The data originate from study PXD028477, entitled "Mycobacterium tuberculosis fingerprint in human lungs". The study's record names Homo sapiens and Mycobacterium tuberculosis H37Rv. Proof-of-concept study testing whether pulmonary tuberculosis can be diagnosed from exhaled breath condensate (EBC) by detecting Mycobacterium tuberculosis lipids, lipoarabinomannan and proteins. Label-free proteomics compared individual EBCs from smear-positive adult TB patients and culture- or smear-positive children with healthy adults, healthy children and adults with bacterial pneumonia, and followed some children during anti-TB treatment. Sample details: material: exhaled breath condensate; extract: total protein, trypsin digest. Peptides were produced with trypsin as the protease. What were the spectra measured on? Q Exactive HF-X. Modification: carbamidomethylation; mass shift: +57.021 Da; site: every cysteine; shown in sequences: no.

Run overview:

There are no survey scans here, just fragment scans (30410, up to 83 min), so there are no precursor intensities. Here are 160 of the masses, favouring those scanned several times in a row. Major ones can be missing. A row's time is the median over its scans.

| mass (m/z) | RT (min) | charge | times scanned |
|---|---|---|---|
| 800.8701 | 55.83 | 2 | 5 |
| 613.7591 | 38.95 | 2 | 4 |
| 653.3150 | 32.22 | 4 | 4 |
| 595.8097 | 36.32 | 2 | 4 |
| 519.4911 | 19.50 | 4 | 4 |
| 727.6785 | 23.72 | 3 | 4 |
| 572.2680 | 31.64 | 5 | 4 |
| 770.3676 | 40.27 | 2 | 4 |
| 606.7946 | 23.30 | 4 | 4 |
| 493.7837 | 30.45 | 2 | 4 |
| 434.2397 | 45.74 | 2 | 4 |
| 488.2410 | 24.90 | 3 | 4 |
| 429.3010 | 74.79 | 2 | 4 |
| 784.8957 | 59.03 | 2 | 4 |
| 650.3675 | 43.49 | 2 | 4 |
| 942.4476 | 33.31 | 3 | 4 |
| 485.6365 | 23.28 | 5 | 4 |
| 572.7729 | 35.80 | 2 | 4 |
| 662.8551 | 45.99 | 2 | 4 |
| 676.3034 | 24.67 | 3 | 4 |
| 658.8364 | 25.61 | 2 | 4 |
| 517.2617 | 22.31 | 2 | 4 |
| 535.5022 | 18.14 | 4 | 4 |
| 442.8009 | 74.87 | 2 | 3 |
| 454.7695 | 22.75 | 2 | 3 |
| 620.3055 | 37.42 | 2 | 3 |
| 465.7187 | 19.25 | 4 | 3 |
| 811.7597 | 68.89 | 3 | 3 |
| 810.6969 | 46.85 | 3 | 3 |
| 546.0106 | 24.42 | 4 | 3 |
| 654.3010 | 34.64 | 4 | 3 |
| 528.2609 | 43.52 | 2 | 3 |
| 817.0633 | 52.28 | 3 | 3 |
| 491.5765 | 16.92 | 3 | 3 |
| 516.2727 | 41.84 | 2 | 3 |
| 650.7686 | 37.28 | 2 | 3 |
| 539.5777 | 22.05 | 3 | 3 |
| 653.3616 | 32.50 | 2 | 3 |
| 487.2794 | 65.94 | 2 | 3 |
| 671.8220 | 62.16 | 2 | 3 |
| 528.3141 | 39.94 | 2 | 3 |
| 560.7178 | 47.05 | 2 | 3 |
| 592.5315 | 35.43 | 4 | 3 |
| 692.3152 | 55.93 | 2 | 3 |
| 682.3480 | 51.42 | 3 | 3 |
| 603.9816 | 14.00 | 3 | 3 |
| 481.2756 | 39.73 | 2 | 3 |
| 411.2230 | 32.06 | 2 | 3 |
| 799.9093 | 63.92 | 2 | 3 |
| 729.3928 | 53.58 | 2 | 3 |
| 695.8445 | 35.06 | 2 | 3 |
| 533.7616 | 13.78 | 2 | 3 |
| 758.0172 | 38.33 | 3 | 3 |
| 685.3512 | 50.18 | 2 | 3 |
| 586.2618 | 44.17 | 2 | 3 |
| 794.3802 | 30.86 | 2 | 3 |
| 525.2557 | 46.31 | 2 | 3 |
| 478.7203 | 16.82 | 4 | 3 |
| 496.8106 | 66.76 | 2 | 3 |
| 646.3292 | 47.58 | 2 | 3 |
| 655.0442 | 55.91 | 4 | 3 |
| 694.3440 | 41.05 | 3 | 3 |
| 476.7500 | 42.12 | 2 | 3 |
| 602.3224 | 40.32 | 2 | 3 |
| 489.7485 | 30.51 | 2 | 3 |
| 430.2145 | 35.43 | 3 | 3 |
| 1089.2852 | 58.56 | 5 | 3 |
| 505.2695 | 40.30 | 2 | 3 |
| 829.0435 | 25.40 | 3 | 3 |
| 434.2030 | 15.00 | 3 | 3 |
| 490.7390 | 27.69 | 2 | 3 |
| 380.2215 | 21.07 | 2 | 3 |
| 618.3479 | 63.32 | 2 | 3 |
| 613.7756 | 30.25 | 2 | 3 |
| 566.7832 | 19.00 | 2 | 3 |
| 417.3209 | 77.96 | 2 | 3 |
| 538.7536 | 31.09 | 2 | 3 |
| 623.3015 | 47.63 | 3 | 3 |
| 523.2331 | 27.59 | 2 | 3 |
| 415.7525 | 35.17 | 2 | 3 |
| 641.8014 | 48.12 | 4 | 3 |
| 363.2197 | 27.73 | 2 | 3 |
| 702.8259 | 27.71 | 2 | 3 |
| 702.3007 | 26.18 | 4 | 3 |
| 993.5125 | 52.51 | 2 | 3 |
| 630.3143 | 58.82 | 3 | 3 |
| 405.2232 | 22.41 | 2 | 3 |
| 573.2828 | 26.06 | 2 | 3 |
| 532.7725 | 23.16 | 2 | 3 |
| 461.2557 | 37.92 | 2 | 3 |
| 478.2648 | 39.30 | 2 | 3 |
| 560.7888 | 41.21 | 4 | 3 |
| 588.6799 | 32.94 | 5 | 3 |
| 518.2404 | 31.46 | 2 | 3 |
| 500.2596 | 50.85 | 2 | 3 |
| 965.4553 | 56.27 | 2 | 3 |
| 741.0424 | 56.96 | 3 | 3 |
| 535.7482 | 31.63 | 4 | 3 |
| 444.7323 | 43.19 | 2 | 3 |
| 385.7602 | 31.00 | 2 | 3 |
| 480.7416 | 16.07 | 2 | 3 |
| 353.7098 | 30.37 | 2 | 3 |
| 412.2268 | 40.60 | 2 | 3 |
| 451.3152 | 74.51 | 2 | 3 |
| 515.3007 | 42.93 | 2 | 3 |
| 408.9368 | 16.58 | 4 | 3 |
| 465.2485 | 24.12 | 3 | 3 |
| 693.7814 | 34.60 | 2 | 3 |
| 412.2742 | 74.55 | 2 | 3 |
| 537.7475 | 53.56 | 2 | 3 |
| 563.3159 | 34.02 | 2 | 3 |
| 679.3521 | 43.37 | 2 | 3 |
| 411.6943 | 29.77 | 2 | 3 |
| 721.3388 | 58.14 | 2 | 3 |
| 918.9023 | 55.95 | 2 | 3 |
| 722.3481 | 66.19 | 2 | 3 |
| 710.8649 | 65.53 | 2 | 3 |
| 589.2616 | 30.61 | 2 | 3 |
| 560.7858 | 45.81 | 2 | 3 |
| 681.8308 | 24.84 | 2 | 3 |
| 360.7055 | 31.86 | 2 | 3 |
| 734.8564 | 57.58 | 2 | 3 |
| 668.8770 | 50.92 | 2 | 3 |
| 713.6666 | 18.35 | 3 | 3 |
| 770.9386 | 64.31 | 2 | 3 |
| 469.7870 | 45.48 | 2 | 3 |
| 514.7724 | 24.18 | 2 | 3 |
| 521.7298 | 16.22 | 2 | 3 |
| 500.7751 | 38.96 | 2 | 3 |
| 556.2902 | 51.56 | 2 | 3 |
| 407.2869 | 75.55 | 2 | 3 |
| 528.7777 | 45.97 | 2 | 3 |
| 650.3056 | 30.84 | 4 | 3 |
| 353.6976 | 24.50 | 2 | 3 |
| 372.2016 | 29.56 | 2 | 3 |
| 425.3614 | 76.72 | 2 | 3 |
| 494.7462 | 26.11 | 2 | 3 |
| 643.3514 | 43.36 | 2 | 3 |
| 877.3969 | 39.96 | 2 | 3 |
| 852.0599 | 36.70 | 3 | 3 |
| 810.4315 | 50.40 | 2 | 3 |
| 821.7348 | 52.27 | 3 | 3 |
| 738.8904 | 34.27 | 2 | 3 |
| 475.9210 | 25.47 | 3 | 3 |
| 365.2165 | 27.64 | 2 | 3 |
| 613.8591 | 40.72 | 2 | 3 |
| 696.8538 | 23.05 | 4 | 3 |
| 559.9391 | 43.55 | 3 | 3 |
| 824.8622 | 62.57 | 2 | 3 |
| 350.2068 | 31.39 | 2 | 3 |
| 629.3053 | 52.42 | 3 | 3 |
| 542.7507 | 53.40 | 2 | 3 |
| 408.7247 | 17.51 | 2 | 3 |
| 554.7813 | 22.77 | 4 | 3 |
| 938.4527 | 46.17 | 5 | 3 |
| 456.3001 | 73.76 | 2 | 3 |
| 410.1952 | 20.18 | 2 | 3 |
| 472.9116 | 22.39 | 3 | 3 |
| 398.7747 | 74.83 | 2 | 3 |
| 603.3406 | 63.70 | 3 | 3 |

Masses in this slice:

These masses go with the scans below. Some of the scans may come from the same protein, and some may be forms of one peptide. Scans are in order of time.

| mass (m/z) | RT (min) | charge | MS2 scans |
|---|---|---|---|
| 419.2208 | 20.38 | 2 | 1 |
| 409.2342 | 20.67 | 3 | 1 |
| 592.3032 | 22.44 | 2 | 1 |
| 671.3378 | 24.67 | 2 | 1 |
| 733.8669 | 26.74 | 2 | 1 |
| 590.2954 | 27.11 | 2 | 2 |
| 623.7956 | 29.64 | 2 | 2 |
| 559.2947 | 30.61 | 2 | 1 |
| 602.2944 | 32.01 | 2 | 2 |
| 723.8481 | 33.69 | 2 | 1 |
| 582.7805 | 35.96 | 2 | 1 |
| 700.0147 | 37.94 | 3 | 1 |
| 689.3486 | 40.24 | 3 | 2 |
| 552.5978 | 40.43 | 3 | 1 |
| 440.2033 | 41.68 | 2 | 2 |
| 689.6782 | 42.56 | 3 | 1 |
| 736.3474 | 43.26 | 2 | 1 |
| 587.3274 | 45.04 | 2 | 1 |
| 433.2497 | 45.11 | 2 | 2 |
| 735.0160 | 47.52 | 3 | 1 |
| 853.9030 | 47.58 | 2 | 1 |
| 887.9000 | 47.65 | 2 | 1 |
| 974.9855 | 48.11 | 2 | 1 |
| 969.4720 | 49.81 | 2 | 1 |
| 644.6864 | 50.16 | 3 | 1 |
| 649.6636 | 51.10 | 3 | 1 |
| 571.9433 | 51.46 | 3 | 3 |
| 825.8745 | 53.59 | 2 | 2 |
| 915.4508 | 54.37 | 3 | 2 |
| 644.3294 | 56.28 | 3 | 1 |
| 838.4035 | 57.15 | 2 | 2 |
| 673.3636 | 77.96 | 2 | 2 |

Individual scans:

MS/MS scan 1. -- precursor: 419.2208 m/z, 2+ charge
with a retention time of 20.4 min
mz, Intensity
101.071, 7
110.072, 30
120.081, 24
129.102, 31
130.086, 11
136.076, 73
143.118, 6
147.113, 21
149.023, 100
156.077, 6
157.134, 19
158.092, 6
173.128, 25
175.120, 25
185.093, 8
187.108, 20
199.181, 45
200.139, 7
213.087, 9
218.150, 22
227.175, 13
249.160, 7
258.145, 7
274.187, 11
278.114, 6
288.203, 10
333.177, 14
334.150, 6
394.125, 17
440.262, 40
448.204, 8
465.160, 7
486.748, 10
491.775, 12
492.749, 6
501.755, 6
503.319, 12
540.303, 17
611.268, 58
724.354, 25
Assigned peaks: [(147.113, "y1+"), (218.150, "y2+"), (333.177, "y3+"), (448.204, "y4+"), (611.268, "y5+"), (724.354, "y6+"), (227.175, "b2+"), (129.102, "y1-H2O+"), (130.086, "y1-NH3+"), (200.139, "y2-H2O+"), (199.181, "a2+"), (394.125, "int. YDD"), (465.160, "int. YDDA"), (136.076, "immonium Y")]
Best match: ILYDDAK, probability 99%
From: Alanine aminotransferase (aspC, P9WQ91)

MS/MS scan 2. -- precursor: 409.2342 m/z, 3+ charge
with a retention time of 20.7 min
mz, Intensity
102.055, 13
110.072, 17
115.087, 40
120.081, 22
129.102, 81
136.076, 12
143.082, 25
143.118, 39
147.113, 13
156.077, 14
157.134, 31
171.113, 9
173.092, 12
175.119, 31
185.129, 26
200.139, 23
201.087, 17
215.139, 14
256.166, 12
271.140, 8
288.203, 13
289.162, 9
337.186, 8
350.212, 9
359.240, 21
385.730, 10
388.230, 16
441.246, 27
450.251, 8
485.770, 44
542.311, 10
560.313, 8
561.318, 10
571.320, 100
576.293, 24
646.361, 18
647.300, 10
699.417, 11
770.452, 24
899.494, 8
Assigned peaks: [(175.119, "y1+"), (359.240, "y3+"), (571.320, "y5+"), (699.417, "y6+"), (350.212, "y6++"), (770.452, "y7+"), (385.730, "y7++"), (899.494, "y8+"), (450.251, "y8++"), (485.770, "y9++"), (542.311, "y10++"), (143.082, "b2+"), (256.166, "b3+"), (441.246, "y8-H2O++"), (115.087, "a2+"), (157.134, "int. AL-CO"), (173.092, "int. AE-CO"), (185.129, "int. AL"), (200.139, "int. AK"), (201.087, "int. AE"), (102.055, "immonium E")]
Best match: AALAEAKPDIAR, probability 99%
From: Transcription antitermination protein NusB (nusB, P9WIV1)

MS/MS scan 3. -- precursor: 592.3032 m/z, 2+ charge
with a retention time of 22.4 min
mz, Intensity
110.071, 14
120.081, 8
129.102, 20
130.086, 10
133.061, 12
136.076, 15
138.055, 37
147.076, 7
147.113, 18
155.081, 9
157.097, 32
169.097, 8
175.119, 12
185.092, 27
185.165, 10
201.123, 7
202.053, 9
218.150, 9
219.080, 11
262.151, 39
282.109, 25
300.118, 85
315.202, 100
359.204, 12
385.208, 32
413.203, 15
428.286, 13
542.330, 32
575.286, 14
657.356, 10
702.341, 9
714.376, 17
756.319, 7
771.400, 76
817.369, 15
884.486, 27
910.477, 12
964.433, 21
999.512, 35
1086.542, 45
Assigned peaks: [(147.113, "y1+"), (218.150, "y2+"), (315.202, "y3+"), (428.286, "y4+"), (542.330, "y5+"), (657.356, "y6+"), (714.376, "y7+"), (771.400, "y8+"), (884.486, "y9+"), (999.512, "y10+"), (1086.542, "y11+"), (185.092, "b2+"), (300.118, "b3+"), (413.203, "b4+"), (756.319, "b8+"), (129.102, "y1-H2O+"), (130.086, "y1-NH3+"), (201.123, "y2-NH3+"), (282.109, "b3-H2O+"), (157.097, "a2+"), (385.208, "a4+"), (169.097, "int. PA")]
Best match: PSDLGGDNIPAK, probability 99%
From: Diacylglycerol acyltransferase/mycolyltransferase Ag85C (fbpC, P9WQN9)

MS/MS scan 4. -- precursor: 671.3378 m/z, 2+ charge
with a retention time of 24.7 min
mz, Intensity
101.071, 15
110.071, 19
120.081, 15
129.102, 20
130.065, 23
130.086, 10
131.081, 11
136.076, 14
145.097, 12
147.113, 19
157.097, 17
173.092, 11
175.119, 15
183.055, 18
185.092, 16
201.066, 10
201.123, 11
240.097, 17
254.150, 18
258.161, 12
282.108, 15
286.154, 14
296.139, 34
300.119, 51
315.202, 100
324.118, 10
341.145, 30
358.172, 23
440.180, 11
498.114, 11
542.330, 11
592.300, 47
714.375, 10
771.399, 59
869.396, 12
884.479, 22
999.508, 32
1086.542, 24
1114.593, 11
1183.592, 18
Relative to scan 3, this peptide measures about 158.07 Da heavier. Shared peaks include that scan's y1+, y3+, y5+, y7+, y8+, y9+, y10+ and y11+.
Assigned peaks: [(147.113, "y1+"), (315.202, "y3+"), (542.330, "y5+"), (714.375, "y7+"), (771.399, "y8+"), (884.479, "y9+"), (999.508, "y10+"), (1086.542, "y11+"), (1183.592, "y12+"), (592.300, "y12++"), (129.102, "y1-H2O+"), (130.086, "y1-NH3+"), (201.123, "y2-NH3+"), (440.180, "b5-H2O+"), (131.081, "a2+"), (157.097, "int. PS-CO"), (185.092, "int. PS"), (282.108, "int. PSD-H2O"), (300.119, "int. PSD")]
Best match: GTPSDLGGDNIPAK, probability 99%
From: Diacylglycerol acyltransferase/mycolyltransferase Ag85C (fbpC, P9WQN9)

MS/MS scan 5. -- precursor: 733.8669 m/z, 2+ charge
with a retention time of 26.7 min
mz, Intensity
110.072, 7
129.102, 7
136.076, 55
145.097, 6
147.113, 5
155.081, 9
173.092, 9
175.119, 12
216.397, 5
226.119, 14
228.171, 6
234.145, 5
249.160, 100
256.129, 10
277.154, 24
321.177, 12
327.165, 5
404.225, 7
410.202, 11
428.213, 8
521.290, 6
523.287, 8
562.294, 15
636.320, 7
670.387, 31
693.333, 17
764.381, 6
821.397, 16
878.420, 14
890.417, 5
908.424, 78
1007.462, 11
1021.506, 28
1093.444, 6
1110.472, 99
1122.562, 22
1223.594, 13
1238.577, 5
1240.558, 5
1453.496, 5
Assigned peaks: [(175.119, "y1+"), (404.225, "y4+"), (562.294, "y6+"), (693.333, "y7+"), (821.397, "y8+"), (908.424, "y9+"), (1021.506, "y10+"), (1122.562, "y11+"), (1223.594, "y12+"), (173.092, "b2+"), (890.417, "y9-H2O+"), (155.081, "b2-H2O+"), (226.119, "b3-H2O+"), (327.165, "b4-H2O+"), (428.213, "b5-H2O+"), (145.097, "a2+")]
Best match: ATATTISQMSASAAR, probability 99%
From: Probable enoyl-CoA hydratase EchA8 (echA8, P9WNN9)

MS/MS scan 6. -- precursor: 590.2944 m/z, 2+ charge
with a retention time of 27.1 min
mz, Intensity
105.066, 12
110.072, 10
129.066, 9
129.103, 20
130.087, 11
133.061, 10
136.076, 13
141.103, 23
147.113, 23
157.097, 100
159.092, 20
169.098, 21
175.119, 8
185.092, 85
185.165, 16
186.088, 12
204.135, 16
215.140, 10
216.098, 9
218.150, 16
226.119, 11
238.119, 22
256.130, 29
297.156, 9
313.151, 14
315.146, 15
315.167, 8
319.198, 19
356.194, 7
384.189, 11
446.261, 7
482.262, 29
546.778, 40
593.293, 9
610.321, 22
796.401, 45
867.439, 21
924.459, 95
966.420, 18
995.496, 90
Assigned peaks: [(147.113, "y1+"), (218.150, "y2+"), (319.198, "y3+"), (482.262, "y4+"), (610.321, "y5+"), (796.401, "y6+"), (867.439, "y7+"), (924.459, "y8+"), (995.496, "y9+"), (546.778, "y10++"), (185.092, "b2+"), (256.130, "b3+"), (313.151, "b4+"), (384.189, "b5+"), (129.103, "y1-H2O+"), (130.087, "y1-NH3+"), (593.293, "y5-NH3+"), (238.119, "b3-H2O+"), (157.097, "a2+"), (356.194, "a5+"), (129.066, "int. AG"), (141.103, "int. PA-CO"), (169.098, "int. PA"), (226.119, "int. PAG"), (297.156, "int. PAGA"), (315.146, "int. WQ"), (136.076, "immonium Y"), (159.092, "immonium W")]
Best match: SPAGAWQYTAK, probability 99%
From: Catalase-peroxidase (katG, P9WIE5)

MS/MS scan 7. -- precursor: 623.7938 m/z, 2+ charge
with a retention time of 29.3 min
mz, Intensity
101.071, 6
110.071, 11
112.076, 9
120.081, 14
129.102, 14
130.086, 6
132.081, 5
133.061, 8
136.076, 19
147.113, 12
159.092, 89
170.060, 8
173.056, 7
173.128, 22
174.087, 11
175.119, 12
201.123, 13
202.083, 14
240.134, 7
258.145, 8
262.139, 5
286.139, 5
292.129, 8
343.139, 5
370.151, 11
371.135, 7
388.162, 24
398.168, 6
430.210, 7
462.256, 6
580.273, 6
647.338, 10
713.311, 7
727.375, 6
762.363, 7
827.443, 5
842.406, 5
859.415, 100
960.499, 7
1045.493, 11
Assigned peaks: [(147.113, "y1+"), (262.139, "y2+"), (462.256, "y4+"), (647.338, "y6+"), (762.363, "y7+"), (859.415, "y8+"), (430.210, "y8++"), (1045.493, "y9+"), (202.083, "b2+"), (388.162, "b3+"), (129.102, "y1-H2O+"), (130.086, "y1-NH3+"), (258.145, "y5-H2O++"), (370.151, "b3-H2O+"), (371.135, "b3-NH3+"), (174.087, "a2+"), (173.128, "int. SL-CO"), (201.123, "int. SL"), (398.168, "int. PDNA"), (159.092, "immonium W")]
Best match: NSWPDNASLDK, probability 90%
From: Catalase-peroxidase (katG, P9WIE5)

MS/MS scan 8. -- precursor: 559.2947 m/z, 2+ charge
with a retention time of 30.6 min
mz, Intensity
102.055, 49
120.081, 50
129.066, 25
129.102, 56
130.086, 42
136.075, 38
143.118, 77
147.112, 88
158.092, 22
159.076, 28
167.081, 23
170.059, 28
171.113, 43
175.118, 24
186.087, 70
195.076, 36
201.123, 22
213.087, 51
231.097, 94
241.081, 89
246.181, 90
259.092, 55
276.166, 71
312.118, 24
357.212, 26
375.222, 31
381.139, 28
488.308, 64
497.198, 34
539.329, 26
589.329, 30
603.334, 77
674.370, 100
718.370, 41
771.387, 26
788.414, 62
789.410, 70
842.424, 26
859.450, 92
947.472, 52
Assigned peaks: [(175.118, "y1+"), (276.166, "y2+"), (589.329, "y5+"), (718.370, "y6+"), (789.410, "y7+"), (947.472, "y9+"), (171.113, "b2+"), (842.424, "b9+"), (158.092, "y1-NH3+"), (771.387, "y7-H2O+"), (143.118, "a2+"), (102.055, "immonium E")]
Best match: GISAAEVVDTR, probability 99%
From: Transcription antitermination protein NusB (nusB, P9WIV1)

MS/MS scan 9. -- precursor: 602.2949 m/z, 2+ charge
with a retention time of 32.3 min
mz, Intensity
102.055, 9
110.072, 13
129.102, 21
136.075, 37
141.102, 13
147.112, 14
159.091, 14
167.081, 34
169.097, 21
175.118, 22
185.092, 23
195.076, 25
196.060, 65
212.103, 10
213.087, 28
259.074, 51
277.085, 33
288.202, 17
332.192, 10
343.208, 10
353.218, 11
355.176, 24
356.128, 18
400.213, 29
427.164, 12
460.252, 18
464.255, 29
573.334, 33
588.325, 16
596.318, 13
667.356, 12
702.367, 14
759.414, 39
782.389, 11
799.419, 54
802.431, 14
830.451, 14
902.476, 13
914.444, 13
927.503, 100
Assigned peaks: [(147.112, "y1+"), (332.192, "y3+"), (460.252, "y4+"), (573.334, "y5+"), (759.414, "y6+"), (830.451, "y7+"), (927.503, "y8+"), (464.255, "y8++"), (277.085, "b2+"), (129.102, "y1-H2O+"), (213.087, "b2-CH4SO+"), (259.074, "b2-H2O+"), (356.128, "b3-H2O+"), (427.164, "b4-H2O+"), (102.055, "a1+"), (141.102, "int. PA-CO"), (169.097, "int. PA"), (355.176, "int. PAW"), (596.318, "int. PAWLQ"), (667.356, "int. PAWLQA"), (159.091, "immonium W")]
Best match: EM(ox)PAWLQANK, probability 99%
From: Diacylglycerol acyltransferase/mycolyltransferase Ag85C (fbpC, P9WQN9)
Apparently also in the isolation window: YGPGM(ox)GQALDPNYHLR [z=3] - y1+ 175.118, y2+ 288.202, y4+ 588.325, y5+ 702.367, y6+ 799.419, y7+ 914.444

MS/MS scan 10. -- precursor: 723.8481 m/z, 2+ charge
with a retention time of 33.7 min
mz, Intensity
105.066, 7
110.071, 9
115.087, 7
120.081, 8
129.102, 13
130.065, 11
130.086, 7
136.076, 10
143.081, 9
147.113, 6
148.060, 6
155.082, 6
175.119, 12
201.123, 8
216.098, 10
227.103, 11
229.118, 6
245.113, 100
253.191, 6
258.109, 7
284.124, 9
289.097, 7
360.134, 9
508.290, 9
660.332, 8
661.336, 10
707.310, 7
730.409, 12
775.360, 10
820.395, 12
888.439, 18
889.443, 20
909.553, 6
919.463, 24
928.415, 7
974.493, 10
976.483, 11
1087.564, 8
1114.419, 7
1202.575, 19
Assigned peaks: [(148.060, "y1+"), (245.113, "y2+"), (707.310, "b8+"), (820.395, "b9+"), (919.463, "b10+"), (976.483, "b11+"), (1202.575, "b13+"), (227.103, "y2-H2O+"), (155.082, "int. GP"), (201.123, "int. DL-CO"), (229.118, "int. DL"), (284.124, "int. PAD"), (110.071, "immonium H")]
Best match: THGAGPADLVGPEPE, probability 90%
From: Catalase-peroxidase (katG, P9WIE5)

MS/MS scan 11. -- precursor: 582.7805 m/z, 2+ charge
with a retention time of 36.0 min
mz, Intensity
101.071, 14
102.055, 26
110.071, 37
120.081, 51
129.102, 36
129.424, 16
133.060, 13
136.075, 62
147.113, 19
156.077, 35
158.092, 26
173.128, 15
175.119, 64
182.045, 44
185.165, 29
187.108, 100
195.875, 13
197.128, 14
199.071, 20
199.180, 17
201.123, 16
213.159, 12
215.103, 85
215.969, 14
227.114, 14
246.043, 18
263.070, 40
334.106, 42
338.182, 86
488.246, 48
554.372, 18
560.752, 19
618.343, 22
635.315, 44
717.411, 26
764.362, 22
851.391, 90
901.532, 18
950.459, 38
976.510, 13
Assigned peaks: [(175.119, "y1+"), (488.246, "y4+"), (635.315, "y5+"), (764.362, "y6+"), (851.391, "y7+"), (950.459, "y8+"), (215.103, "b2+"), (158.092, "y1-NH3+"), (187.108, "a2+"), (102.055, "immonium E"), (120.081, "immonium F")]
Best match: DVVSEFPTDR, probability 99%
From: Putative inactive phenolphthiocerol synthesis polyketide synthase type I Pks15 (pks15, P96284)

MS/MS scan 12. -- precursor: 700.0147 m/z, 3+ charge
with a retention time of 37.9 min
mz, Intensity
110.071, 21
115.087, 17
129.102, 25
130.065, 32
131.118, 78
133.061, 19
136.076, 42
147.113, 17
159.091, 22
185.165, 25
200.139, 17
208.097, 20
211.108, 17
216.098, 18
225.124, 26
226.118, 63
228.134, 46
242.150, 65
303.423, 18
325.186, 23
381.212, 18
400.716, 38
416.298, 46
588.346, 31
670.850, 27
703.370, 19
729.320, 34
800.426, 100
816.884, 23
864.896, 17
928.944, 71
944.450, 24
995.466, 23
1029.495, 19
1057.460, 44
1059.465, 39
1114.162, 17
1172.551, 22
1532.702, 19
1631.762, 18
Assigned peaks: [(147.113, "y1+"), (416.298, "y3+"), (588.346, "y5+"), (703.370, "y6+"), (800.426, "y7+"), (400.716, "y7++"), (1029.495, "y9+"), (1532.702, "y13+"), (1631.762, "y14+"), (928.944, "y16++"), (242.150, "b2+"), (129.102, "y1-H2O+"), (200.139, "y3-NH3++"), (225.124, "b2-NH3+"), (226.118, "int. QP"), (228.134, "int. QV"), (325.186, "int. PQV"), (729.320, "int. PQVGW(diox)E"), (159.091, "immonium W")]
Best match: LQPQVGW(diox)EVNDPDGDLRK, probability 85%
From: Catalase-peroxidase (katG, P9WIE5)

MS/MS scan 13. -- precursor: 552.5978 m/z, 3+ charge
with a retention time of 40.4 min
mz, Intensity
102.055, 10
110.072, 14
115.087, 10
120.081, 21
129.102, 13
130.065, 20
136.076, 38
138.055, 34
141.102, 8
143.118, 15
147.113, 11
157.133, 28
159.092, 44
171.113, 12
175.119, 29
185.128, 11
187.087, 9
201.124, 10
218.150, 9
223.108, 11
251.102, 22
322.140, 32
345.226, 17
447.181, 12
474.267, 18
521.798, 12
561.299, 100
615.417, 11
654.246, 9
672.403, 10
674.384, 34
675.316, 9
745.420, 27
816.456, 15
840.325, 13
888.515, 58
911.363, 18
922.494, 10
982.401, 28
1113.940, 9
Assigned peaks: [(175.119, "y1+"), (345.226, "y3+"), (474.267, "y4+"), (561.299, "y5+"), (674.384, "y6+"), (745.420, "y7+"), (816.456, "y8+"), (654.246, "b6+"), (840.325, "b7+"), (911.363, "b8+"), (982.401, "b9+"), (447.181, "b8-H2O++"), (143.118, "int. VA-CO"), (157.133, "int. AI-CO"), (171.113, "int. VA"), (185.128, "int. AI"), (201.124, "int. IS"), (102.055, "immonium E"), (110.072, "immonium H"), (159.092, "immonium W")]
Best match: GQHDSEWAAISEVAR, probability 99%
From: Insertion element IS6110 uncharacterized 12.0 kDa protein (Rv0795, P9WKH5)

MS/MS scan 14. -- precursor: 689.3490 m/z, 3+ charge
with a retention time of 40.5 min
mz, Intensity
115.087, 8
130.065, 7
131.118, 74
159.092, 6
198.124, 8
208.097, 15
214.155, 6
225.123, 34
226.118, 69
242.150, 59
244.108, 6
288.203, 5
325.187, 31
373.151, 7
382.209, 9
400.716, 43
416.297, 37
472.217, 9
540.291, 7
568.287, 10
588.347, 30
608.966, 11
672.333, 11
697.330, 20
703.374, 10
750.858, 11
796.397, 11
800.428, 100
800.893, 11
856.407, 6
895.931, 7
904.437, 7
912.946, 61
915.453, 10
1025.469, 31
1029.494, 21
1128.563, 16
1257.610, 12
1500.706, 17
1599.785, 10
Relative to scan 12, the neutral mass is about 32.00 Da lighter. Recurring here: that scan's b2+, y3+, y5+, y6+, y7+, y7++ and y9+. Shifted by that mass, divided by the ion's charge: scan 12's y13+ to 1500.706, y14+ to 1599.785, y16++ to 912.946.
Assigned peaks: [(416.297, "y3+"), (588.347, "y5+"), (703.374, "y6+"), (800.428, "y7+"), (400.716, "y7++"), (915.453, "y8+"), (1029.494, "y9+"), (1128.563, "y10+"), (1257.610, "y11+"), (1500.706, "y13+"), (750.858, "y13++"), (1599.785, "y14+"), (912.946, "y16++"), (608.966, "y16+++"), (242.150, "b2+"), (904.437, "y16-NH3++"), (225.123, "b2-NH3+"), (214.155, "a2+"), (198.124, "int. QP-CO"), (226.118, "int. QP"), (244.108, "int. GW"), (325.187, "int. PQV"), (373.151, "int. GWE"), (382.209, "int. PQVG"), (472.217, "int. VGWE"), (568.287, "int. PQVGW"), (697.330, "int. PQVGWE"), (159.092, "immonium W")]
Best match: LQPQVGWEVNDPDGDLRK, probability 99%
From: Catalase-peroxidase (katG, P9WIE5)

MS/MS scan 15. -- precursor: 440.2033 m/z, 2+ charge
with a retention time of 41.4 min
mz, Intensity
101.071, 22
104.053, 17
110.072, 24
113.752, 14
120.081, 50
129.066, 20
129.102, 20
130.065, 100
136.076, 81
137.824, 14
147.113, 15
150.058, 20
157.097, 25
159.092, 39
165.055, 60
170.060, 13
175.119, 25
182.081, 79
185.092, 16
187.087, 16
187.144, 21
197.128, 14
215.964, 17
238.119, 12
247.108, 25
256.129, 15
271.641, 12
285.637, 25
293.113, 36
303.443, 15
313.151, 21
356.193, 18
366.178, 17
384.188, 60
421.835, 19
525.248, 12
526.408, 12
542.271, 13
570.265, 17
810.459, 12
Relative to scan 6, this peptide measures about 300.18 Da lighter. The peaks in common include that scan's b2+, b3+, b4+ and b5+. Shifted by that mass: that scan's y4+ to 182.081 (y1+ here).
Assigned peaks: [(182.081, "y1+"), (185.092, "b2+"), (256.129, "b3+"), (313.151, "b4+"), (384.188, "b5+"), (570.265, "b6+"), (293.113, "y2-NH3+"), (238.119, "b3-H2O+"), (366.178, "b5-H2O+"), (157.097, "a2+"), (356.193, "a5+"), (542.271, "a6+"), (101.071, "immonium Q"), (136.076, "immonium Y"), (159.092, "immonium W")]
Best match: SPAGAWQY, probability 99%
From: Catalase-peroxidase (katG, P9WIE5)

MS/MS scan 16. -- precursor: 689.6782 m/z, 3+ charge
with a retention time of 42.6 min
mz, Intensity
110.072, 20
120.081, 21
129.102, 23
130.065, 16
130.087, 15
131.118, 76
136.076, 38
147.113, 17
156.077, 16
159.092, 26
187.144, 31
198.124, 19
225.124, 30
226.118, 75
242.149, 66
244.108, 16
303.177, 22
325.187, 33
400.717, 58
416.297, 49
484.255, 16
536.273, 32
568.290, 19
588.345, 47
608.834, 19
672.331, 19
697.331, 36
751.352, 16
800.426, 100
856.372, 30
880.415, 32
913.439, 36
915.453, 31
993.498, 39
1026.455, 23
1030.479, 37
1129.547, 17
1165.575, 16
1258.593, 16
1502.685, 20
Relative to scan 14, this peptide measures about 0.99 Da heavier. Shared peaks include scan 14's b2+, y3+, y5+, y7+, y7++ and y8+. Shifted by that mass, divided by the ion's charge: scan 14's y9+ to 1030.479, y10+ to 1129.547, y11+ to 1258.593, y13++ to 751.352, y16++ to 913.439.
Assigned peaks: [(147.113, "y1+"), (416.297, "y3+"), (588.345, "y5+"), (800.426, "y7+"), (400.717, "y7++"), (915.453, "y8+"), (1030.479, "y9+"), (1129.547, "y10+"), (1258.593, "y11+"), (751.352, "y13++"), (913.439, "y16++"), (242.149, "b2+"), (129.102, "y1-H2O+"), (130.087, "y1-NH3+"), (225.124, "b2-NH3+"), (198.124, "int. QP-CO"), (226.118, "int. QP"), (244.108, "int. GW"), (325.187, "int. PQV"), (568.290, "int. PQVGW"), (697.331, "int. PQVGWE"), (159.092, "immonium W")]
Best match: LQPQVGWEVN(deam)DPDGDLRK, probability 99%
From: Catalase-peroxidase (katG, P9WIE5)

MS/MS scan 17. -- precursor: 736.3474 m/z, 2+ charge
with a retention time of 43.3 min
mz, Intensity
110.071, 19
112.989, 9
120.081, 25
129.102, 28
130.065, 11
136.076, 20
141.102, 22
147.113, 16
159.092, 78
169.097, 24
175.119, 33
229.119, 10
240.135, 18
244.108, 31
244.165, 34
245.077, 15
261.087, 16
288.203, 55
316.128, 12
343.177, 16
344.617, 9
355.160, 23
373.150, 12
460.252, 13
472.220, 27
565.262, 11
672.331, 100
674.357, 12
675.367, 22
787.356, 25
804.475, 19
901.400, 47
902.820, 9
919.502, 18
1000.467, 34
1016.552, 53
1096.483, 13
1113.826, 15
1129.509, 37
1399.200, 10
Assigned peaks: [(175.119, "y1+"), (288.203, "y2+"), (460.252, "y4+"), (672.331, "y6+"), (787.356, "y7+"), (901.400, "y8+"), (1000.467, "y9+"), (1129.509, "y10+"), (565.262, "y10++"), (343.177, "b3+"), (472.220, "b4+"), (129.102, "a2+"), (229.119, "int. EV"), (244.108, "int. GW"), (316.128, "int. WE"), (373.150, "int. GWE"), (159.092, "immonium W")]
Best match: VGWEVNDPDGDLR, probability 99%
From: Catalase-peroxidase (katG, P9WIE5)

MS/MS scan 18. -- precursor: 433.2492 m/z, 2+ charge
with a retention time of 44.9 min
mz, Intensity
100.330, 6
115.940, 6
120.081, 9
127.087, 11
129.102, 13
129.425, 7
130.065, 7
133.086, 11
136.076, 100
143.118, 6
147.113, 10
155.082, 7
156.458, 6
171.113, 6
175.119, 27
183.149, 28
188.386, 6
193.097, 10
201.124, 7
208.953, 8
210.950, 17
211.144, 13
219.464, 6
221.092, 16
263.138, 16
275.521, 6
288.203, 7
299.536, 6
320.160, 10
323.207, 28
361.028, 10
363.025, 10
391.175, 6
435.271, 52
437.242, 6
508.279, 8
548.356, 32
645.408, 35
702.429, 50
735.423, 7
Assigned peaks: [(175.119, "y1+"), (288.203, "y2+"), (435.271, "y3+"), (548.356, "y4+"), (645.408, "y5+"), (323.207, "y5++"), (702.429, "y6+"), (221.092, "b2+"), (193.097, "a2+"), (127.087, "int. GP-CO"), (155.082, "int. GP"), (183.149, "int. PL-CO"), (211.144, "int. PL"), (120.081, "immonium F"), (136.076, "immonium Y")]
Best match: YGPLFIR, probability 99%
From: Catalase-peroxidase (katG, P9WIE5) (or a close relative)

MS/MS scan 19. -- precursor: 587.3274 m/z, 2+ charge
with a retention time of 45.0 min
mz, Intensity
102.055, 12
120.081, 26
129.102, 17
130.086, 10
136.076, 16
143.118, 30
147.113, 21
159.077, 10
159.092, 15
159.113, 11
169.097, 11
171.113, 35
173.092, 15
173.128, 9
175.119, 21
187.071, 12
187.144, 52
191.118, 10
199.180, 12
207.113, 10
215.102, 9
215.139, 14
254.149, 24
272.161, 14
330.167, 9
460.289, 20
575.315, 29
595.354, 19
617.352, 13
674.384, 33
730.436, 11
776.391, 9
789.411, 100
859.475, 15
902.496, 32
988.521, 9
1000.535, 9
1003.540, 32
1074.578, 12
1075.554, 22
Assigned peaks: [(175.119, "y1+"), (460.289, "y4+"), (575.315, "y5+"), (674.384, "y6+"), (789.411, "y7+"), (902.496, "y8+"), (1003.540, "y9+"), (1074.578, "y10+"), (171.113, "b2+"), (272.161, "b3+"), (254.149, "b3-H2O+"), (143.118, "a2+"), (159.077, "int. DA-CO"), (173.092, "int. AT"), (187.071, "int. DA"), (187.144, "int. TI-CO"), (215.102, "int. DV"), (215.139, "int. TI"), (330.167, "int. TID")]
Best match: VATIDVDALTR, probability 99%
From: Catalase-peroxidase (katG, P9WIE5)

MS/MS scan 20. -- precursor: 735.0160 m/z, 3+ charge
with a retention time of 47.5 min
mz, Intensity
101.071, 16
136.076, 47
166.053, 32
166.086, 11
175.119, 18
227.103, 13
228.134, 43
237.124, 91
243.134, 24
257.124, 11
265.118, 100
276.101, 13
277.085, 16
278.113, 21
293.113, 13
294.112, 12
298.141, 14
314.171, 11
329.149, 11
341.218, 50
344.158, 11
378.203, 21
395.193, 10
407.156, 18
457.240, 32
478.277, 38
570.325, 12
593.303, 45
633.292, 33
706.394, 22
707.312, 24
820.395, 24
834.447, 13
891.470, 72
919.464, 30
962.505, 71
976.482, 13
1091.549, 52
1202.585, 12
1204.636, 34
Relative to scan 10, the neutral mass is about 756.34 Da heavier. The peaks in common include that scan's b8+, b9+, b10+, b11+ and b13+.
Assigned peaks: [(166.053, "y1+"), (294.112, "y2+"), (633.292, "y5+"), (707.312, "b8+"), (820.395, "b9+"), (919.464, "b10+"), (976.482, "b11+"), (1202.585, "b13+"), (276.101, "y2-H2O+"), (277.085, "y2-NH3+"), (891.470, "a10+"), (101.071, "immonium Q")]
Best match: THGAGPADLVGPEPEAAPLEQM(ox), probability 90%
From: Catalase-peroxidase (katG, P9WIE5)

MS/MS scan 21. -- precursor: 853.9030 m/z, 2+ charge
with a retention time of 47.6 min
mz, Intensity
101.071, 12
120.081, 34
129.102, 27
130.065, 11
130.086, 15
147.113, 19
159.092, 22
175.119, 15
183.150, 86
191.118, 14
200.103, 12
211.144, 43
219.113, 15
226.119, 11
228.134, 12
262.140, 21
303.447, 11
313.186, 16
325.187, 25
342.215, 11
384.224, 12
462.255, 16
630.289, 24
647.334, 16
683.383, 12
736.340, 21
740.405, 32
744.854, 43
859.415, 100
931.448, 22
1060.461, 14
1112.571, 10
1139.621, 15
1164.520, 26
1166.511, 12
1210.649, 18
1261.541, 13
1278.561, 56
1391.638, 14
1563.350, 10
Compared with scan 7, this peptide measures about 460.22 Da heavier. Recurring here: that scan's y1+, y2+, y4+, y6+ and y8+.
Assigned peaks: [(147.113, "y1+"), (262.140, "y2+"), (462.255, "y4+"), (647.334, "y6+"), (859.415, "y8+"), (1164.520, "y10+"), (1278.561, "y11+"), (1391.638, "y12+"), (744.854, "y13++"), (219.113, "b2+"), (1060.461, "b9+"), (129.102, "y1-H2O+"), (130.086, "y1-NH3+"), (1261.541, "y11-NH3+"), (736.340, "y13-NH3++"), (191.118, "a2+"), (183.150, "int. PL-CO"), (211.144, "int. PL"), (228.134, "int. LN"), (325.187, "int. PLN"), (630.289, "int. PLNSW(diox)"), (120.081, "immonium F"), (159.092, "immonium W")]
Best match: FAPLNSW(diox)PDNASLDK, probability 90%
From: Catalase-peroxidase (katG, P9WIE5)

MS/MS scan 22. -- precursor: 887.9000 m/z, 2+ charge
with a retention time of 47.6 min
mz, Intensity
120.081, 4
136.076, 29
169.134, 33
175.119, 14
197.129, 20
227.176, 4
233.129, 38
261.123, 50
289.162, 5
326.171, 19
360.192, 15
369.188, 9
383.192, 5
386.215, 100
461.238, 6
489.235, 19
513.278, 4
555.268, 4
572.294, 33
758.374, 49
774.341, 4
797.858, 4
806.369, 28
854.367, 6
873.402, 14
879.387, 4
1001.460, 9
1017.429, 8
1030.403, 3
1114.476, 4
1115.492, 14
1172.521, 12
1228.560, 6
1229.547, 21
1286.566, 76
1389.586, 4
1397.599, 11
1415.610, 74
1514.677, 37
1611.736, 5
Assigned peaks: [(175.119, "y1+"), (289.162, "y2+"), (386.215, "y3+"), (572.294, "y4+"), (758.374, "y5+"), (873.402, "y6+"), (1001.460, "y7+"), (1115.492, "y8+"), (1172.521, "y9+"), (1229.547, "y10+"), (1286.566, "y11+"), (1415.610, "y12+"), (1514.677, "y13+"), (1611.736, "y14+"), (806.369, "y14++"), (261.123, "b2+"), (360.192, "b3+"), (489.235, "b4+"), (774.341, "b8+"), (1017.429, "b10+"), (1389.586, "b12+"), (369.188, "y3-NH3+"), (555.268, "y4-NH3+"), (1397.599, "y12-H2O+"), (797.858, "y14-NH3++"), (233.129, "a2+"), (461.238, "a4+"), (879.387, "prec-NH3++"), (169.134, "int. PV-CO"), (197.129, "int. PV"), (326.171, "int. PVE"), (383.192, "int. PVEG"), (136.076, "immonium Y")]
Best match: YPVEGGGNQDWWPNR, probability 99%
From: Catalase-peroxidase (katG, P9WIE5)

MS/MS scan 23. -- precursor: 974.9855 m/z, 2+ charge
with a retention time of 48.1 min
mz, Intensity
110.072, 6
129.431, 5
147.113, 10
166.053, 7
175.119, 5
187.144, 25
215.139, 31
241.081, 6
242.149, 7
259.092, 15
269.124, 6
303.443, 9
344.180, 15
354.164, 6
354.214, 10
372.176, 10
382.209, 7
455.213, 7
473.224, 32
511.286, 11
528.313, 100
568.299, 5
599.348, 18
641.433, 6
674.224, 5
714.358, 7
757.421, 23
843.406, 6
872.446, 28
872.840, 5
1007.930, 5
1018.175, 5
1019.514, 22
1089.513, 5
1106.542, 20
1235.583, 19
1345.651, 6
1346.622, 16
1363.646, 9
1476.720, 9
Assigned peaks: [(147.113, "y1+"), (528.313, "y5+"), (599.348, "y6+"), (757.421, "y8+"), (872.446, "y9+"), (1019.514, "y10+"), (1106.542, "y11+"), (1235.583, "y12+"), (1363.646, "y13+"), (1476.720, "y14+"), (215.139, "b2+"), (344.180, "b3+"), (473.224, "b4+"), (714.358, "b6+"), (843.406, "b7+"), (511.286, "y5-NH3+"), (1089.513, "y11-NH3+"), (1345.651, "y13-H2O+"), (1346.622, "y13-NH3+"), (455.213, "b4-H2O+"), (568.299, "b5-H2O+"), (187.144, "a2+"), (241.081, "int. EE-H2O"), (242.149, "int. IQ"), (259.092, "int. EE"), (269.124, "int. PGN"), (354.164, "int. LEE-H2O"), (372.176, "int. LEE"), (382.209, "int. PGNI")]
Best match: TLEEIQESFN(deam)SAAPGNIK, probability 90%
From: Catalase-peroxidase (katG, P9WIE5)

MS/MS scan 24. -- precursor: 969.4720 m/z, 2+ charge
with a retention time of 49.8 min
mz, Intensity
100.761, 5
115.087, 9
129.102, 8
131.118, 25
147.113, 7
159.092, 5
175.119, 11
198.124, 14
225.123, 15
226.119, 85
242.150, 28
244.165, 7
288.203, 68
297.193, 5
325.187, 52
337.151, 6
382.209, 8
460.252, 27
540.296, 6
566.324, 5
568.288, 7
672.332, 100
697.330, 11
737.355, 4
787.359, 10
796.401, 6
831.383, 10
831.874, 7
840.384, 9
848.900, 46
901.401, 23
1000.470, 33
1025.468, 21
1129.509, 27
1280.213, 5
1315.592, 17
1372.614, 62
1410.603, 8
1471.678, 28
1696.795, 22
Against scan 14, this peptide measures about 128.10 Da lighter. The peaks in common include scan 14's b2+. Moved by the same mass: that scan's y3+ to 288.203 (y2+ here), y5+ to 460.252 (y4+ here), y7+ to 672.332 (y6+ here), y8+ to 787.359 (y7+ here), y9+ to 901.401 (y8+ here).
Assigned peaks: [(175.119, "y1+"), (288.203, "y2+"), (460.252, "y4+"), (672.332, "y6+"), (787.359, "y7+"), (901.401, "y8+"), (1000.470, "y9+"), (1129.509, "y10+"), (1315.592, "y11+"), (1372.614, "y12+"), (1471.678, "y13+"), (1696.795, "y15+"), (848.900, "y15++"), (242.150, "b2+"), (566.324, "b5+"), (840.384, "y15-NH3++"), (225.123, "b2-NH3+"), (198.124, "int. QP-CO"), (226.119, "int. QP"), (325.187, "int. PQV"), (382.209, "int. PQVG"), (568.288, "int. PQVGW"), (697.330, "int. PQVGWE"), (159.092, "immonium W")]
Best match: LQPQVGWEVNDPDGDLR, probability 99%
From: Catalase-peroxidase (katG, P9WIE5)

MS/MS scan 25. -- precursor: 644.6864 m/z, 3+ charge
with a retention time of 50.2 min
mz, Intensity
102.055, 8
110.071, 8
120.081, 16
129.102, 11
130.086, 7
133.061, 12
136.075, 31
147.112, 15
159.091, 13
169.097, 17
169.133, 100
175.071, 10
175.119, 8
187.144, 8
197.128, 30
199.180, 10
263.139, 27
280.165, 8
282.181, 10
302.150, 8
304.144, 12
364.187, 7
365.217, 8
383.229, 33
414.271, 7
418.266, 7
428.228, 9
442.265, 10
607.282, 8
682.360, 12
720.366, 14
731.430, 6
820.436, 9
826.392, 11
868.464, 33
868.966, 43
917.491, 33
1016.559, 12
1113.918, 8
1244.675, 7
Assigned peaks: [(147.112, "y1+"), (418.266, "y4+"), (731.430, "y7+"), (917.491, "y9+"), (1016.559, "y10+"), (1244.675, "y12+"), (868.464, "y17++"), (197.128, "b2+"), (365.217, "b4+"), (129.102, "y1-H2O+"), (130.086, "y1-NH3+"), (682.360, "y13-H2O++"), (169.133, "a2+"), (169.097, "int. PA"), (607.282, "int. PAVSHD"), (102.055, "immonium E"), (110.071, "immonium H"), (868.966, "y17++ isotope")]
Best match: PVPAVSHDLVGEAEIASLK, probability 90%
From: Catalase-peroxidase (katG, P9WIE5)

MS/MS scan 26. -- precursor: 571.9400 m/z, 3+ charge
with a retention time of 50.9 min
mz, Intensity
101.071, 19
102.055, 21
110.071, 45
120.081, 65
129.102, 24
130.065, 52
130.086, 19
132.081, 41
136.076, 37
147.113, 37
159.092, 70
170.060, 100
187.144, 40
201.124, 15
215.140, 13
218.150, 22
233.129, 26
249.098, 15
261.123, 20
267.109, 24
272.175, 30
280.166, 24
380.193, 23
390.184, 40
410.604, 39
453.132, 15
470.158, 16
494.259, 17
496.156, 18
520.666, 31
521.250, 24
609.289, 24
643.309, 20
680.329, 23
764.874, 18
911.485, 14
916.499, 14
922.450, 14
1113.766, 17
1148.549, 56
Assigned peaks: [(147.113, "y1+"), (218.150, "y2+"), (494.259, "y4+"), (609.289, "y5+"), (680.329, "y6+"), (922.450, "y8+"), (1148.549, "y10+"), (643.309, "y11++"), (129.102, "y1-H2O+"), (130.086, "y1-NH3+"), (201.124, "y2-NH3+"), (272.175, "a2+"), (380.193, "int. LEH"), (102.055, "immonium E"), (110.071, "immonium H"), (120.081, "immonium F"), (159.092, "immonium W")]
Best match: WLEHPEELADEFAK, probability 99%
From: Catalase-peroxidase (katG, P9WIE5)

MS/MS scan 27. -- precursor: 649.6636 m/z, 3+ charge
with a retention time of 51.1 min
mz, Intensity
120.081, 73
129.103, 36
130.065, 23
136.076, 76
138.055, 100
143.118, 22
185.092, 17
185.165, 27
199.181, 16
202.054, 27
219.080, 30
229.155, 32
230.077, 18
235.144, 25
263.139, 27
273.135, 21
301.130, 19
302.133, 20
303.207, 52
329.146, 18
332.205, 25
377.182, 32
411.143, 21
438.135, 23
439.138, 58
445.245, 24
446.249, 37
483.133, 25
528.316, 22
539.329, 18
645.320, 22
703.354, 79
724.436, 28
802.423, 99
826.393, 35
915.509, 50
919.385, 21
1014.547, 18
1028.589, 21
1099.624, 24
Assigned peaks: [(703.354, "y7+"), (802.423, "y8+"), (915.509, "y9+"), (1028.589, "y10+"), (1099.624, "y11+"), (219.080, "b2+"), (919.385, "b9+"), (129.103, "y1-H2O+"), (302.133, "int. ETA"), (329.146, "int. NDV"), (120.081, "immonium F")]
Best match: AM(ox)NDVETAALIVGGHTFGK, probability 90%
From: Catalase-peroxidase (katG, P9WIE5)

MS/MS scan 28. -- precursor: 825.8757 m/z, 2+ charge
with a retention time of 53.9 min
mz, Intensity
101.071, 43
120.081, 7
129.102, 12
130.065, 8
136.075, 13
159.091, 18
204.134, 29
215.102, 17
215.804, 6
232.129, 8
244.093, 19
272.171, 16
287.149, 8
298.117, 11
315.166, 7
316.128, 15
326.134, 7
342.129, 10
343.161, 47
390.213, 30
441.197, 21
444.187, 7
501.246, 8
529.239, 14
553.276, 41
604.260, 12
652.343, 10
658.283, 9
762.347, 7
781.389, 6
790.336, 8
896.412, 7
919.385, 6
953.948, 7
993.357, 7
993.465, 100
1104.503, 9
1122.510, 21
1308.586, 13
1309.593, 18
Assigned peaks: [(204.134, "y2+"), (390.213, "y3+"), (553.276, "y4+"), (652.343, "y5+"), (781.389, "y6+"), (896.412, "y7+"), (993.465, "y8+"), (1122.510, "y9+"), (1308.586, "y10+"), (215.102, "b2+"), (343.161, "b3+"), (529.239, "b4+"), (658.283, "b5+"), (129.102, "y1-H2O+"), (1104.503, "y9-H2O+"), (326.134, "b3-NH3+"), (315.166, "a3+"), (501.246, "a4+"), (244.093, "int. DQ"), (298.117, "int. WE-H2O"), (316.128, "int. WE"), (342.129, "int. EPD"), (441.197, "int. PDEV"), (444.187, "int. QWE"), (604.260, "int. PDEVY"), (790.336, "int. PDEVYW"), (101.071, "immonium Q"), (136.075, "immonium Y"), (159.091, "immonium W"), (1309.593, "y10+ isotope")]
Best match: VDQWEPDEVYWGK, probability 99%
From: Catalase-peroxidase (katG, P9WIE5)

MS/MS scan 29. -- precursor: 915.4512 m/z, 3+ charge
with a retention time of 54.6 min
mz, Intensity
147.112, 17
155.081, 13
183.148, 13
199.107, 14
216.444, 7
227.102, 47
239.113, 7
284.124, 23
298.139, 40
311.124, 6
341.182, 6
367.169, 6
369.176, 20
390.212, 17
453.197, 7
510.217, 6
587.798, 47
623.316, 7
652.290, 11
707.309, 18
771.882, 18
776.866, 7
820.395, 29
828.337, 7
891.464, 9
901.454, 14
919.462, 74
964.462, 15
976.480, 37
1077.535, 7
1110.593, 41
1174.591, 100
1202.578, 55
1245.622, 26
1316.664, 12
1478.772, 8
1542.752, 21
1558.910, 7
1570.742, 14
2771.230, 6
Against scan 20, this peptide measures about 541.31 Da heavier. The peaks in common include that scan's b8+, b9+, b10+, b11+ and b13+. Moved by the same mass: that scan's y5+ to 1174.591 (y10+ here).
Assigned peaks: [(147.112, "y1+"), (390.212, "y3+"), (964.462, "y8+"), (1077.535, "y9+"), (1174.591, "y10+"), (587.798, "y10++"), (1245.622, "y11+"), (623.316, "y11++"), (1316.664, "y12+"), (1542.752, "y14+"), (771.882, "y14++"), (239.113, "b2+"), (367.169, "b4+"), (707.309, "b8+"), (820.395, "b9+"), (919.462, "b10+"), (976.480, "b11+"), (1202.578, "b13+"), (1570.742, "b17+"), (1110.593, "y10-CH4SO+"), (901.454, "b10-H2O+"), (776.866, "b17-H2O++"), (891.464, "a10+"), (155.081, "int. GP"), (199.107, "int. PE-CO"), (227.102, "int. PE"), (284.124, "int. PAD"), (298.139, "int. PEA"), (369.176, "int. PEAA"), (453.197, "int. PEPE")]
Best match: THGAGPADLVGPEPEAAPLEQM(ox)GLGWK, probability 99%
From: Catalase-peroxidase (katG, P9WIE5)

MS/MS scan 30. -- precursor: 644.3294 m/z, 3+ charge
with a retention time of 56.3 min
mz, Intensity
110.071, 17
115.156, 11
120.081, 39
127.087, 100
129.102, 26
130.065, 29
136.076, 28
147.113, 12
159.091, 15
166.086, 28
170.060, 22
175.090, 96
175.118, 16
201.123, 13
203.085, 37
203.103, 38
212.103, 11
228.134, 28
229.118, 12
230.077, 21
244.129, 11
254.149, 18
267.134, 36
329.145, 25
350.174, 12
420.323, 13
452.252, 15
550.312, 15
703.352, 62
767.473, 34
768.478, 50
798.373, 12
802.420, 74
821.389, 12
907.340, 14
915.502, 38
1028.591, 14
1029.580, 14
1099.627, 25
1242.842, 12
Relative to scan 27, the neutral mass is about 16.00 Da lighter. Shared peaks include scan 27's y7+, y8+, y9+, y10+ and y11+.
Assigned peaks: [(147.113, "y1+"), (452.252, "y4+"), (703.352, "y7+"), (802.420, "y8+"), (915.502, "y9+"), (1028.591, "y10+"), (1099.627, "y11+"), (550.312, "y11++"), (203.085, "b2+"), (129.102, "y1-H2O+"), (175.090, "a2+"), (201.123, "int. VE-CO"), (229.118, "int. VE"), (230.077, "int. ND"), (244.129, "int. TAA"), (329.145, "int. NDV"), (110.071, "immonium H"), (120.081, "immonium F")]
Best match: AMNDVETAALIVGGHTFGK, probability 90%
From: Catalase-peroxidase (katG, P9WIE5)

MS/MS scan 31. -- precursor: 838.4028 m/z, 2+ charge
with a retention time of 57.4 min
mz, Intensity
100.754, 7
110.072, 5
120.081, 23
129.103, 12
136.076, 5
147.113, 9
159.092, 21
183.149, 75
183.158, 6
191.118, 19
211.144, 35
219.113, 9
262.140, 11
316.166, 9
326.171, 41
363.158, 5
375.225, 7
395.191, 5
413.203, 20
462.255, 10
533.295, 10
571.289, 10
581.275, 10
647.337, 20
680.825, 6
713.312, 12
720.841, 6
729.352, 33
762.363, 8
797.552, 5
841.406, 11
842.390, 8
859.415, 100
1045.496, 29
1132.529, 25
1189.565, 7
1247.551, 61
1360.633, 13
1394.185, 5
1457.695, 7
Compared with scan 21, the neutral mass is about 31.00 Da lighter. The peaks in common include scan 21's b2+, y1+, y2+, y4+, y6+ and y8+. Moved by the same mass, divided by the ion's charge: that scan's y11+ to 1247.551, y12+ to 1360.633, y13++ to 729.352.
Assigned peaks: [(147.113, "y1+"), (262.140, "y2+"), (375.225, "y3+"), (462.255, "y4+"), (533.295, "y5+"), (647.337, "y6+"), (762.363, "y7+"), (859.415, "y8+"), (1045.496, "y9+"), (1132.529, "y10+"), (1247.551, "y11+"), (1360.633, "y12+"), (680.825, "y12++"), (1457.695, "y13+"), (729.352, "y13++"), (219.113, "b2+"), (316.166, "b3+"), (129.103, "y1-H2O+"), (841.406, "y8-H2O+"), (842.390, "y8-NH3+"), (720.841, "y13-NH3++"), (191.118, "a2+"), (183.149, "int. PL-CO"), (211.144, "int. PL"), (326.171, "int. PLN(deam)"), (413.203, "int. PLN(deam)S"), (120.081, "immonium F"), (159.092, "immonium W")]
Best match: FAPLN(deam)SWPDNASLDK, probability 99%
From: Catalase-peroxidase (katG, P9WIE5)

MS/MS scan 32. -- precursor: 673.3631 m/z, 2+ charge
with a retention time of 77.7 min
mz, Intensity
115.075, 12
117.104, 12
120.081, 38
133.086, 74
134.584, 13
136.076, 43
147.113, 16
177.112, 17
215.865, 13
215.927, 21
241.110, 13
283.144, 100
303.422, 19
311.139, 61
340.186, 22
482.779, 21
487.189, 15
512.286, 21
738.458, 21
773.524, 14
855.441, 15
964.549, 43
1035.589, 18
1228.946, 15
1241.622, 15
Assigned peaks: nothing assigned
Best match: not identified

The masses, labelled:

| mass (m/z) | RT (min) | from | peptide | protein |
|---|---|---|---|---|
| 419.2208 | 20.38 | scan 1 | ILYDDAK | aspC |
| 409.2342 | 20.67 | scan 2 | AALAEAKPDIAR | nusB |
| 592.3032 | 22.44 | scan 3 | PSDLGGDNIPAK | fbpC |
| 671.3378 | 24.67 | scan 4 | GTPSDLGGDNIPAK | fbpC |
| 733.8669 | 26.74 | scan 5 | ATATTISQMSASAAR | echA8 |
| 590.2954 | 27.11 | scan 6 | SPAGAWQYTAK | katG |
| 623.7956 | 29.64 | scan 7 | NSWPDNASLDK | katG |
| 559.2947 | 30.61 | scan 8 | GISAAEVVDTR | nusB |
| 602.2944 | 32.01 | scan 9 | EM(ox)PAWLQANK | fbpC |
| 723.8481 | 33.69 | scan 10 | THGAGPADLVGPEPE | katG |
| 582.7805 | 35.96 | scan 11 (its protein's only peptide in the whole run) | DVVSEFPTDR | pks15 (rests on one peptide) |
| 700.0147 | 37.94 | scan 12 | LQPQVGW(diox)EVNDPDGDLRK | katG |
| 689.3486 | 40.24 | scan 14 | LQPQVGWEVNDPDGDLRK | katG |
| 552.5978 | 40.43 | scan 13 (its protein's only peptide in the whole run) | GQHDSEWAAISEVAR | Rv0795 (rests on one peptide) |
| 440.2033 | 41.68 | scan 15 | SPAGAWQY | katG |
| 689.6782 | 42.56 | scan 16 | LQPQVGWEVN(deam)DPDGDLRK | katG |
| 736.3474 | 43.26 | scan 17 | VGWEVNDPDGDLR | katG |
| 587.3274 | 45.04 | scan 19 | VATIDVDALTR | katG |
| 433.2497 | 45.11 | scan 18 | YGPLFIR | katG (or a close relative) |
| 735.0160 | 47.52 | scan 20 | THGAGPADLVGPEPEAAPLEQM(ox) | katG |
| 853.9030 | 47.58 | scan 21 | FAPLNSW(diox)PDNASLDK | katG |
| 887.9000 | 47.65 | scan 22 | YPVEGGGNQDWWPNR | katG |
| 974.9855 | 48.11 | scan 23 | TLEEIQESFN(deam)SAAPGNIK | katG |
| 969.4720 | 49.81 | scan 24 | LQPQVGWEVNDPDGDLR | katG |
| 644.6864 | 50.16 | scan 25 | PVPAVSHDLVGEAEIASLK | katG |
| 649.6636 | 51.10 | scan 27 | AM(ox)NDVETAALIVGGHTFGK | katG |
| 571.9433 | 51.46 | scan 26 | WLEHPEELADEFAK | katG |
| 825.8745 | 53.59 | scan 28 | VDQWEPDEVYWGK | katG |
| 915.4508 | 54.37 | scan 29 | THGAGPADLVGPEPEAAPLEQM(ox)GLGWK | katG |
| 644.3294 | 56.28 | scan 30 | AMNDVETAALIVGGHTFGK | katG |
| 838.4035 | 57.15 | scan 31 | FAPLN(deam)SWPDNASLDK | katG |
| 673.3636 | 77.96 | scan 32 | unlabelled | - |

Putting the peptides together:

- Scans 2 and 8: 2 peptides of Transcription antitermination protein NusB (nusB, P9WIV1). These scans cover residues 28-50 of its 156 residues.
- Scans 3, 4 and 9: 3 peptides of Diacylglycerol acyltransferase/mycolyltransferase Ag85C (fbpC, P9WQN9). These scans cover residues 148-157 and 258-271 of its 340 residues.
- Scans 6, 7, 10, 12, 14, 15, 16, 17, 18, 19, 20, 21, 22, 23, 24, 25, 26, 27, 28, 29, 30 and 31: 18 peptides of Catalase-peroxidase (katG, P9WIE5). These scans cover residues 28-42, 68-78, 98-104, 129-143, 188-200, 256-301, 346-356, 397-410, 441-459, 499-516 and 520-537 of its 740 residues. 1 of the peptides could also come from a close relative.